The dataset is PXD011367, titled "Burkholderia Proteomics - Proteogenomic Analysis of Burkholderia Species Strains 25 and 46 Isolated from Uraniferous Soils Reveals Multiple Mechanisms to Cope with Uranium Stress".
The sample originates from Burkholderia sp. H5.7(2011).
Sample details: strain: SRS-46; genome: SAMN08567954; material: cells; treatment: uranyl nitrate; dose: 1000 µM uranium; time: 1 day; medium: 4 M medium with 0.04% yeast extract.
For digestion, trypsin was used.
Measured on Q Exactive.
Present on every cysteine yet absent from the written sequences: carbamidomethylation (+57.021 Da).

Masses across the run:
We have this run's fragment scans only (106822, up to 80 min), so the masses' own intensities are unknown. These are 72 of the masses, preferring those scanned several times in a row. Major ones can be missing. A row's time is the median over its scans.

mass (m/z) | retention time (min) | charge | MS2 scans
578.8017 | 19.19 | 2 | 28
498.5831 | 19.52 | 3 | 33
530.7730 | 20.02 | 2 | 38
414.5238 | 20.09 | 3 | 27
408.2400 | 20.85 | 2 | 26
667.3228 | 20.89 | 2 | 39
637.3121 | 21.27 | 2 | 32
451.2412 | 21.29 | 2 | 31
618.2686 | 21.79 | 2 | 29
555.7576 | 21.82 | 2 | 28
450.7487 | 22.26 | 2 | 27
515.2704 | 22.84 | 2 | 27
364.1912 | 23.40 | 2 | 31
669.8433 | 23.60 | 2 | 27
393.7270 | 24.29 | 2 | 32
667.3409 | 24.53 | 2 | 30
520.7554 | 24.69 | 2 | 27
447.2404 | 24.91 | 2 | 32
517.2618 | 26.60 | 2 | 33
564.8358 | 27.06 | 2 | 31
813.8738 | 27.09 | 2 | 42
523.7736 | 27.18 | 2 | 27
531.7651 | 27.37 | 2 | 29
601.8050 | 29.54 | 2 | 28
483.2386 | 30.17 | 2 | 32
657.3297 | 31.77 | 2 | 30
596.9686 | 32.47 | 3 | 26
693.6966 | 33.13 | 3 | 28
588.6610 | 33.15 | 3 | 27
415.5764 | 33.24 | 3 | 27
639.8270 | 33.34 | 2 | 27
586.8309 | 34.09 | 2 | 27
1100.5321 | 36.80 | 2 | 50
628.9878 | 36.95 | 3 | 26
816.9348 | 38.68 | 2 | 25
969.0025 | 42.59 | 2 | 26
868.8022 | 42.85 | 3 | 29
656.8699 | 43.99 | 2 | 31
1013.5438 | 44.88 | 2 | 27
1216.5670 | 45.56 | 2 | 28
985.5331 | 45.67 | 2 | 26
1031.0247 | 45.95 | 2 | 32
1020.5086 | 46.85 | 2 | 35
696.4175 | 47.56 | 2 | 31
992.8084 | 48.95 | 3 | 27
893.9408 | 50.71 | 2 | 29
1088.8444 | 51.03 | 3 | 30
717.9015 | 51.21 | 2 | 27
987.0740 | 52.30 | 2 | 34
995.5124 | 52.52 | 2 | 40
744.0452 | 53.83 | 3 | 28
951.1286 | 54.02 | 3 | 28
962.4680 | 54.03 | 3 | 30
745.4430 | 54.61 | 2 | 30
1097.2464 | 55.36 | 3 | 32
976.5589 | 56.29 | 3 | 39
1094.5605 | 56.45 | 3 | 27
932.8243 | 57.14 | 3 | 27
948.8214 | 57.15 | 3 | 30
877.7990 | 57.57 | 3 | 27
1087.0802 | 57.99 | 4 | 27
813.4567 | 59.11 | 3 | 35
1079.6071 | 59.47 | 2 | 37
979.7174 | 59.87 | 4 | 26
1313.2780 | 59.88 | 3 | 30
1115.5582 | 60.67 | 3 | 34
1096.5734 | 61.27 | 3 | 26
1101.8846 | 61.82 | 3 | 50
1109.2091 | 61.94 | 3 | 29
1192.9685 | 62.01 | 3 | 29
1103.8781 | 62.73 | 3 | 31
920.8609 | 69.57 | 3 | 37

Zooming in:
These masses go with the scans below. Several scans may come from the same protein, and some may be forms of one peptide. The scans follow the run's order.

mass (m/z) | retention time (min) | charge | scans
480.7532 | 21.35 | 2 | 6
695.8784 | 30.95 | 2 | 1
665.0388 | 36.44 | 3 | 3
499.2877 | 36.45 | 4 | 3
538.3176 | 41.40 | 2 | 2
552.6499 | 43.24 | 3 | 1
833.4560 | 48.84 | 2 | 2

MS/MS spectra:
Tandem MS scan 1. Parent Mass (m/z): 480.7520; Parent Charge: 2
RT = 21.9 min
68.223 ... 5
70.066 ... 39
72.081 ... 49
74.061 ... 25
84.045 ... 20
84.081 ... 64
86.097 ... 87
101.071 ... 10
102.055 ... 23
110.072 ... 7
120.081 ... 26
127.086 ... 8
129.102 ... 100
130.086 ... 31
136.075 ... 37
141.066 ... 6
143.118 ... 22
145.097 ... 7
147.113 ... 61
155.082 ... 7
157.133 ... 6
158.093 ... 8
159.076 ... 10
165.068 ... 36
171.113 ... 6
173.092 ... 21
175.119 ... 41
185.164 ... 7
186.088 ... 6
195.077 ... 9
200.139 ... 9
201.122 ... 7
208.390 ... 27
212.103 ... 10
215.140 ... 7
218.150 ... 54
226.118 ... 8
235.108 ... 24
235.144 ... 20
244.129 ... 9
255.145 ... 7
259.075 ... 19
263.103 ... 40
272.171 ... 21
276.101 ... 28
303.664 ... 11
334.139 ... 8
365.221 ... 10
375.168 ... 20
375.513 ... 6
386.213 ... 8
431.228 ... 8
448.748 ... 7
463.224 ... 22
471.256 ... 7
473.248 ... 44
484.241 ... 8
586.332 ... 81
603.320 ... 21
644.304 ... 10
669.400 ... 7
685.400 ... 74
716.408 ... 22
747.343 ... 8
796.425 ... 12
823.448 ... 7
Peptide call: M[+15.9949]QVLSNPR
Confidence: 99%
Source protein: 3,4-dihydroxy-2-butanone 4-phosphate synthase (ribB, A0A1R1J461, Burkholderia ubonensis)
Assignments: 70.066 is P immonium; 72.081 is V immonium; 84.045 is Q-NH3 immonium; 86.097 is L/I immonium; 101.071 is Q immonium; 158.093 is y1-NH3; 175.119 is y1; 212.103 is b2-CH4SO; 255.145 is y2-NH3; 259.075 is b2-NH3; 272.171 is y2; 276.101 is b2; 375.168 is b3; 386.213 is y3; 448.748 is prec-CH4SO++; 473.248 is y4; 586.332 is y5; 685.400 is y6; 796.425 is y7-NH3

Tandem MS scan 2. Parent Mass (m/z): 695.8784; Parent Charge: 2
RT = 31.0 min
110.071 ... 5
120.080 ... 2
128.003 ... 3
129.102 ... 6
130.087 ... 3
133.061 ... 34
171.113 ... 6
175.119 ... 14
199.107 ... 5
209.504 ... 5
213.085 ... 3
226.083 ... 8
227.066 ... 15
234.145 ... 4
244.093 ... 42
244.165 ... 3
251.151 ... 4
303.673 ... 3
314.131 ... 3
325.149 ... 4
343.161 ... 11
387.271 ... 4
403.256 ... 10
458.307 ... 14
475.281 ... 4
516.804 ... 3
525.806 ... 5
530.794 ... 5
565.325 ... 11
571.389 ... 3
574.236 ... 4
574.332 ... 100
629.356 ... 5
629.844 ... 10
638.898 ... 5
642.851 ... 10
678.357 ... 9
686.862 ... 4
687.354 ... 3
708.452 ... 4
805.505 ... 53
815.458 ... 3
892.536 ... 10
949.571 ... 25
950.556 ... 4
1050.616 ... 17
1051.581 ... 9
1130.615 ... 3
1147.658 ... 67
Peptide call: DQPTGSPHIALVR
Confidence: 99%
Source protein: 3,4-dihydroxy-2-butanone 4-phosphate synthase (ribB, A0A1R1J461, Burkholderia ubonensis)
Assignments: 110.071 is H immonium; 171.113 is internal-PT-CO; 175.119 is y1; 199.107 is internal-PT; 226.083 is b2-H2O; 227.066 is b2-NH3; 244.093 is b2; 251.151 is internal-HI; 343.161 is internal-PTGS; 387.271 is y3; 403.256 is y7++; 458.307 is y4; 475.281 is y9++; 516.804 is y10-H2O++; 525.806 is y10++; 565.325 is y11-H2O++; 571.389 is y5; 574.332 is y11++; 629.356 is y12-H2O++; 629.844 is y12-NH3++; 708.452 is y6; 805.505 is y7; 892.536 is y8; 1147.658 is y11

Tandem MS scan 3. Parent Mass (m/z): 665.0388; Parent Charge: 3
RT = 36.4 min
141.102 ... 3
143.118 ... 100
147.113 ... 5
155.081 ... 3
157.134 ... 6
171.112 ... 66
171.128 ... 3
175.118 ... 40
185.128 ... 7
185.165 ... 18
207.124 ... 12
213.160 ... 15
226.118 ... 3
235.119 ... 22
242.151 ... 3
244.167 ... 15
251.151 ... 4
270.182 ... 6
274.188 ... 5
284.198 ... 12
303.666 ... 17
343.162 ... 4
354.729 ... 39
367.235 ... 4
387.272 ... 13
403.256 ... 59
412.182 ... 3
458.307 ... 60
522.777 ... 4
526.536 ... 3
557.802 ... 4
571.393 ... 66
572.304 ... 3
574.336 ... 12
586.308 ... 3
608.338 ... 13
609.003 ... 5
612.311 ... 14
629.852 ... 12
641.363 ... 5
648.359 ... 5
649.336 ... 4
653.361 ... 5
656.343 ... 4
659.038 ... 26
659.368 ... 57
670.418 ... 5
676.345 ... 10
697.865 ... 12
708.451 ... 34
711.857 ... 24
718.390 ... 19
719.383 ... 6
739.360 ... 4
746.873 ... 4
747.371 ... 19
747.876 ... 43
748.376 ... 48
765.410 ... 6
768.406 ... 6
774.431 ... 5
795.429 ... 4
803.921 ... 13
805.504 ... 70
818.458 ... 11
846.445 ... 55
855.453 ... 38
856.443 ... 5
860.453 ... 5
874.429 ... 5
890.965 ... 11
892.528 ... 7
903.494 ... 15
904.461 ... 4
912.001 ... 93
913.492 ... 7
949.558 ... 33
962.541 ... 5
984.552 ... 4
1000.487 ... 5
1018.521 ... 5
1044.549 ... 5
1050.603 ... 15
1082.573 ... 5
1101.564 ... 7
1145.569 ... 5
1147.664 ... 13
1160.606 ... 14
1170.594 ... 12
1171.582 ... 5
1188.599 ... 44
Relative to scan 2, the neutral mass is about 602.35 Da heavier. Recurring here: scan 2's y4, y5, y6, y7, y7++, y8, y11 and y11++. Shifted by that mass: that scan's b2 to 846.445 (b7 here).
Peptide call: AVLYRDQPTGSPHIALVR
Confidence: 99%
Source protein: 3,4-dihydroxy-2-butanone 4-phosphate synthase (ribB, A0A1R1J461, Burkholderia ubonensis)
Assignments: 143.118 is a2; 157.134 is internal-IA-CO; 171.112 is b2; 175.118 is y1; 185.128 is internal-IA; 185.165 is internal-VL-CO; 207.124 is internal-PH-CO; 213.160 is internal-VL; 226.118 is internal-QP; 235.119 is internal-PH; 251.151 is internal-HI; 274.188 is y2; 284.198 is b3; 343.162 is internal-PTGS; 354.729 is y6++; 387.272 is y3; 403.256 is y7++; 458.307 is y4; 522.777 is b9++; 571.393 is y5; 574.336 is y11++; 608.338 is y16+++; 629.852 is y12-NH3++; 641.363 is y17+++; 659.038 is prec-H2O+++; 659.368 is prec-NH3+++; 708.451 is y6; 711.857 is b13++; 718.390 is b6; 765.410 is y14-NH3++; 768.406 is b14++; 803.921 is b15++; 805.504 is y7; 818.458 is a7; 846.445 is b7; 855.453 is y15++; 860.453 is b16++; 892.528 is y8; 903.494 is y16-NH3++; 912.001 is y16++; 949.558 is y9; 1044.549 is b9; 1050.603 is y10; 1101.564 is b10; 1147.664 is y11; 1160.606 is a11; 1170.594 is b11-H2O; 1171.582 is b11-NH3; 1188.599 is b11

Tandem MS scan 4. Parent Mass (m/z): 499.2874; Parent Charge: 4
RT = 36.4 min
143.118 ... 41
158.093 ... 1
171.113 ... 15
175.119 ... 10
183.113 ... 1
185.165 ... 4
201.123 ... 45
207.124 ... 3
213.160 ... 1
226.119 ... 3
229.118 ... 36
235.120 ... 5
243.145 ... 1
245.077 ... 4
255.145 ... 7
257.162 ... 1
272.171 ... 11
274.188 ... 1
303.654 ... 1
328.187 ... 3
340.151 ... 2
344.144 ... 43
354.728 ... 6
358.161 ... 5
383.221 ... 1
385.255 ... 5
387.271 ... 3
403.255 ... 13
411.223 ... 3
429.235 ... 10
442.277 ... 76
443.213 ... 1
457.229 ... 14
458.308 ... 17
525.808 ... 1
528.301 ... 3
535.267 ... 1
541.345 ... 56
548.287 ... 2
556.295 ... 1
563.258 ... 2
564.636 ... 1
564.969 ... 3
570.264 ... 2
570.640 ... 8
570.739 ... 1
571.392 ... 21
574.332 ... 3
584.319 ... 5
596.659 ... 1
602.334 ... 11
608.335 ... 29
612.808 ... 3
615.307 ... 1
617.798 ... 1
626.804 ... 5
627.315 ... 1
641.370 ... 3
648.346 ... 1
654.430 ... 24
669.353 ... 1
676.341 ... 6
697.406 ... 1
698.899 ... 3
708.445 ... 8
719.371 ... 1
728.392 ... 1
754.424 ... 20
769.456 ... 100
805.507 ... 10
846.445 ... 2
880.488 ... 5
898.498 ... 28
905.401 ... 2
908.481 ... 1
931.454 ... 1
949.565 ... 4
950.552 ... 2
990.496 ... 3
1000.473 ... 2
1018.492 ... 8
Peptide call: AVLYRDQPTGSPHIALVR as its M+1 isotope
Confidence: 90%
Source protein: 3,4-dihydroxy-2-butanone 4-phosphate synthase (ribB, A0A1R1J461, Burkholderia ubonensis)
Assignments: 143.118 is a2; 158.093 is y1-NH3; 171.113 is b2; 175.119 is y1; 257.162 is y2-NH3; 274.188 is y2; 354.728 is y6++; 383.221 is y11+++; 387.271 is y3; 403.255 is y7++; 458.308 is y4; 525.808 is y10++; 563.258 is internal-YRDQ; 570.640 is y15+++; 571.392 is y5; 574.332 is y11++; 608.335 is y16+++; 708.445 is y6; 805.507 is y7; 846.445 is b7; 949.565 is y9

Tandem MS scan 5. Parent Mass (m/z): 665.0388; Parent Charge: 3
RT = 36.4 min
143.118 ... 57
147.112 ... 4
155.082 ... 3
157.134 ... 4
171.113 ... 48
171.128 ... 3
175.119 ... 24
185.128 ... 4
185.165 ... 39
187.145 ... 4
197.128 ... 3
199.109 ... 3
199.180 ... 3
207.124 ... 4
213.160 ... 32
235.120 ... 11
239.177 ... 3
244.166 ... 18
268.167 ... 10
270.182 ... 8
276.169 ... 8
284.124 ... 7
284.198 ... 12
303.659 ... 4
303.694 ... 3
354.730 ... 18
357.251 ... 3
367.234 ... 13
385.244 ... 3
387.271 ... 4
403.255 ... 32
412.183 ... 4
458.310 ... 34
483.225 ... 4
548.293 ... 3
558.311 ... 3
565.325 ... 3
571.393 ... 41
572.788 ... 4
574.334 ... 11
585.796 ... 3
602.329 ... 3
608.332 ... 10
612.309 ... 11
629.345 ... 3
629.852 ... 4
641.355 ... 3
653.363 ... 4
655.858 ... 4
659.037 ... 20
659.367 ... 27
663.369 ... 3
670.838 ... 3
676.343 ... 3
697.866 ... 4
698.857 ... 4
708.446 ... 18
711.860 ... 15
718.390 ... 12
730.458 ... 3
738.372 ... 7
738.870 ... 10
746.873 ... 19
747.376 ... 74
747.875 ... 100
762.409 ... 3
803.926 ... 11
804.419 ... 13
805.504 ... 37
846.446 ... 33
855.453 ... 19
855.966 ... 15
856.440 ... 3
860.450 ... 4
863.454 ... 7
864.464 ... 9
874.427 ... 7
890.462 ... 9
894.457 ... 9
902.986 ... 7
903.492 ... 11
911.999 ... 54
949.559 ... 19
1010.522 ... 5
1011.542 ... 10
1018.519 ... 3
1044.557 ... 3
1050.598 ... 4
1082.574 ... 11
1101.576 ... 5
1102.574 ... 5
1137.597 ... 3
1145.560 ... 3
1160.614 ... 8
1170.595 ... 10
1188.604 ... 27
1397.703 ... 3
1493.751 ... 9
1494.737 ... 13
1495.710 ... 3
The same precursor as scan 3 and at about the same time. The peaks in common include scan 3's y7++, y9, y10, y11++, y15++, y16++, y16+++ and y17+++.
Peptide call: AVLYRDQPTGSPHIALVR
Confidence: 99%
Source protein: 3,4-dihydroxy-2-butanone 4-phosphate synthase (ribB, A0A1R1J461, Burkholderia ubonensis)
Assignments: 143.118 is a2; 157.134 is internal-IA-CO; 171.113 is b2; 175.119 is y1; 185.128 is internal-IA; 185.165 is internal-VL-CO; 199.109 is internal-PT; 207.124 is internal-PH-CO; 213.160 is internal-VL; 235.120 is internal-PH; 284.198 is b3; 354.730 is y6++; 387.271 is y3; 403.255 is y7++; 458.310 is y4; 565.325 is y11-H2O++; 571.393 is y5; 574.334 is y11++; 585.796 is b11-H2O++; 608.332 is y16+++; 629.852 is y12-NH3++; 641.355 is y17+++; 659.037 is prec-H2O+++; 659.367 is prec-NH3+++; 708.446 is y6; 711.860 is b13++; 718.390 is b6; 803.926 is b15++; 805.504 is y7; 846.446 is b7; 855.453 is y15++; 902.986 is y16-H2O++; 903.492 is y16-NH3++; 911.999 is y16++; 949.559 is y9; 1044.557 is b9; 1050.598 is y10; 1101.576 is b10; 1102.574 is b10 isotope; 1170.595 is b11-H2O; 1188.604 is b11

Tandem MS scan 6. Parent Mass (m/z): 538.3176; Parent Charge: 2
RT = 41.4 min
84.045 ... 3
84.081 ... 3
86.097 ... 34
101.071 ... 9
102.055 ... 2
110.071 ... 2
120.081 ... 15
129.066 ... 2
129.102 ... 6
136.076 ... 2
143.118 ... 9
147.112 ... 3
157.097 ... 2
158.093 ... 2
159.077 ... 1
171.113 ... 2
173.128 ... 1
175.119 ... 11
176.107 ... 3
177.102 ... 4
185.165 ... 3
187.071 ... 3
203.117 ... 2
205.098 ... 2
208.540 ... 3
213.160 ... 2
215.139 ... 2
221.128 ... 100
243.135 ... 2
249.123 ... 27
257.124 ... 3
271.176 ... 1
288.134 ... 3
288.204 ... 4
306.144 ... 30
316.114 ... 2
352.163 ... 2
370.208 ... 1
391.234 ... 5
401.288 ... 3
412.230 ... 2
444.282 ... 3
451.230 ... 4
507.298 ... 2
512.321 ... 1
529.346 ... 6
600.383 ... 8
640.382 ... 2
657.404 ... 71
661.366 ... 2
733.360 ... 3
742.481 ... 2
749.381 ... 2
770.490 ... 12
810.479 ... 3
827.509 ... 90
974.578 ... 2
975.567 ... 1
Peptide call: TFGIGAQILR
Confidence: 99%
Source protein: 3,4-dihydroxy-2-butanone 4-phosphate synthase (ribB, A0A1R1J461, Burkholderia ubonensis)
Assignments: 84.045 is Q-NH3 immonium; 86.097 is L/I immonium; 101.071 is Q immonium; 120.081 is F immonium; 129.066 is internal-GA; 143.118 is internal-GI-CO; 158.093 is y1-NH3; 171.113 is internal-GI; 175.119 is y1; 177.102 is internal-FG-CO; 205.098 is internal-FG; 221.128 is a2; 249.123 is b2; 257.124 is internal-GAQ; 271.176 is y2-NH3; 288.134 is b3-H2O; 288.204 is y2; 306.144 is b3; 370.208 is internal-IGAQ; 401.288 is y3; 512.321 is y4-NH3; 529.346 is y4; 600.383 is y5; 640.382 is y6-NH3; 657.404 is y6; 770.490 is y7; 810.479 is y8-NH3; 827.509 is y8; 974.578 is y9

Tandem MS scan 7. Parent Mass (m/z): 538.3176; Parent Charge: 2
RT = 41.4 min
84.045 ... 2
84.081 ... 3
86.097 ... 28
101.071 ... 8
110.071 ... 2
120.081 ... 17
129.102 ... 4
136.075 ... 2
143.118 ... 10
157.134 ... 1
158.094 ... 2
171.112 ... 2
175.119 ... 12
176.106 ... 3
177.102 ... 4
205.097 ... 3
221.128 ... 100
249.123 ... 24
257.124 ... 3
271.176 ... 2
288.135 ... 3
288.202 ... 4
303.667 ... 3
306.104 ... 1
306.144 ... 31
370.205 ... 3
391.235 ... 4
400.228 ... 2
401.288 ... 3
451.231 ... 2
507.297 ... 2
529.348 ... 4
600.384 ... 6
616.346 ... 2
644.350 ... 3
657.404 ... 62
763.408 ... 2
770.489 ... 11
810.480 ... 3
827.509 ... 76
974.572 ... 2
Same precursor as scan 6 and at about the same time. The peaks in common include scan 6's y2, y3, y4, y5, y6, y7, y8 and y9.
Peptide call: TFGIGAQILR
Confidence: 99%
Source protein: 3,4-dihydroxy-2-butanone 4-phosphate synthase (ribB, A0A1R1J461, Burkholderia ubonensis)
Assignments: 84.045 is Q-NH3 immonium; 86.097 is L/I immonium; 101.071 is Q immonium; 120.081 is F immonium; 143.118 is internal-GI-CO; 158.094 is y1-NH3; 171.112 is internal-GI; 175.119 is y1; 177.102 is internal-FG-CO; 205.097 is internal-FG; 221.128 is a2; 249.123 is b2; 257.124 is internal-GAQ; 271.176 is y2-NH3; 288.135 is b3-H2O; 288.202 is y2; 306.144 is b3; 401.288 is y3; 529.348 is y4; 600.384 is y5; 657.404 is y6; 770.489 is y7; 810.480 is y8-NH3; 827.509 is y8; 974.572 is y9

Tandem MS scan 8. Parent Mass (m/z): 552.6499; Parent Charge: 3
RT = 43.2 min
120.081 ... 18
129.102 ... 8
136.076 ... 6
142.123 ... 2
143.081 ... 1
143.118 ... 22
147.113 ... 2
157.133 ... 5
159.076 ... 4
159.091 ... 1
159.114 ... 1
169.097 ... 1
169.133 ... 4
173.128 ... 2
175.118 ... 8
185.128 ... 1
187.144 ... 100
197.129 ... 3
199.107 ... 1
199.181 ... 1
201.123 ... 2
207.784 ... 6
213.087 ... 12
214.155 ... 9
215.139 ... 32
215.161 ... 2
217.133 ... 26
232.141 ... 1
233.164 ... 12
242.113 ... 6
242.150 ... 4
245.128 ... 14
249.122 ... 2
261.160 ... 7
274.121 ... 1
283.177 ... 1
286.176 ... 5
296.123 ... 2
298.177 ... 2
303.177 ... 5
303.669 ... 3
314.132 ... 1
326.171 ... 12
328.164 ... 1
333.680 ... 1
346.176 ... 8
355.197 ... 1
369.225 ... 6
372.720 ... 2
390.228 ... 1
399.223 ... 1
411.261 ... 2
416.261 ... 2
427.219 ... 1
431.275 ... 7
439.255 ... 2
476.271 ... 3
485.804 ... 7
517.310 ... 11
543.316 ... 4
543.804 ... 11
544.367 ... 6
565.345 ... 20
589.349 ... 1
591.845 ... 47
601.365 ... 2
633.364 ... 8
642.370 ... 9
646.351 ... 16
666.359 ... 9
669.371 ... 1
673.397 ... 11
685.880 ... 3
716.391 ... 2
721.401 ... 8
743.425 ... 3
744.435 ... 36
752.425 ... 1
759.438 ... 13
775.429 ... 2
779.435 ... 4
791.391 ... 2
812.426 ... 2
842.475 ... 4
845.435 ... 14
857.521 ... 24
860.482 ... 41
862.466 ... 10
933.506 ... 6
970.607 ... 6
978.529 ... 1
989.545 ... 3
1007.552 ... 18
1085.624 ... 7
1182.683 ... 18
Peptide call: TLASTPDIIAELKAGR
Confidence: 99%
Source protein: 3,4-dihydroxy-2-butanone 4-phosphate synthase (ribB, A0A1R1J461, Burkholderia ubonensis)
Assignments: 157.133 is internal-LA-CO; 159.076 is internal-AS; 175.118 is y1; 185.128 is internal-LA; 187.144 is a2; 197.129 is b2-H2O; 199.107 is internal-TP; 213.087 is internal-PD; 215.139 is b2; 232.141 is y2; 286.176 is b3; 296.123 is internal-TPD-H2O; 303.177 is y3; 314.132 is internal-TPD; 326.171 is internal-PDI; 355.197 is b4-H2O; 372.720 is y7++; 427.219 is internal-TPDI; 431.275 is y4; 439.255 is internal-PDII; 485.804 is y9++; 543.316 is y10++; 591.845 is y11++; 633.364 is y12-H2O++; 642.370 is y12++; 673.397 is y6; 685.880 is y13++; 721.401 is y14++; 744.435 is y7; 857.521 is y8; 970.607 is y9; 1085.624 is y10; 1182.683 is y11

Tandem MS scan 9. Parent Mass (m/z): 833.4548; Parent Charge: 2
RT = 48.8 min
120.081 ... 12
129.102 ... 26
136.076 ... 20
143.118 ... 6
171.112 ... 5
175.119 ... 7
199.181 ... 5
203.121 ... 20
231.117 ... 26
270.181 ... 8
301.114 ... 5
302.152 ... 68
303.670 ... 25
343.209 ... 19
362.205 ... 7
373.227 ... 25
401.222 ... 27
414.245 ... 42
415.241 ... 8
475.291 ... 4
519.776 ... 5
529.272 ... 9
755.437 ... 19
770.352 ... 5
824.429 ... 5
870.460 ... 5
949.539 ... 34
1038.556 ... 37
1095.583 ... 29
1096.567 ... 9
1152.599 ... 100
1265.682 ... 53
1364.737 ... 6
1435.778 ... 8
Peptide call: MVVALGGPADLIDAPAR
Confidence: 75%
Next best: MVAVLGGPADLIDAPAR (confidence 25%)
Two adjacent residues could be the other way round.
Source protein: Thymidine phosphorylase (deoA, A0AA88ZBS1, Burkholderia cepacia), if the peptide is right
Assignments under the best match: 143.118 is internal-VA-CO; 171.112 is internal-VA; 175.119 is y1; 203.121 is a2; 231.117 is b2; 270.181 is internal-VVA; 343.209 is y3; 373.227 is a4; 401.222 is b4; 414.245 is y4; 519.776 is y10++; 529.272 is y5; 755.437 is y7; 870.460 is y8; 1038.556 is y10; 1095.583 is y11; 1152.599 is y12; 1265.682 is y13; 1435.778 is y15

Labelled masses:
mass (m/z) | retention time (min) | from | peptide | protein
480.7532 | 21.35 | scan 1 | M[+15.9949]QVLSNPR | ribB
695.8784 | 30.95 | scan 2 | DQPTGSPHIALVR | ribB
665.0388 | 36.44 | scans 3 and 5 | AVLYRDQPTGSPHIALVR | ribB
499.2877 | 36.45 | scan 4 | AVLYRDQPTGSPHIALVR as its M+1 isotope | ribB
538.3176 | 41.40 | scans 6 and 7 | TFGIGAQILR | ribB
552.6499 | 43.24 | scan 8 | TLASTPDIIAELKAGR | ribB
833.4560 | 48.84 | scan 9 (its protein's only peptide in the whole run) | MVVALGGPADLIDAPAR (uncertain) | deoA, if the peptide is right (rests on one peptide)

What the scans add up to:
- Scans 1, 2, 3, 4, 5, 6, 7 and 8: 5 peptides of 3,4-dihydroxy-2-butanone 4-phosphate synthase (ribB, A0A1R1J461, Burkholderia ubonensis). These scans cover residues 2-17, 223-240, 326-335 and 342-349 of its 381 residues.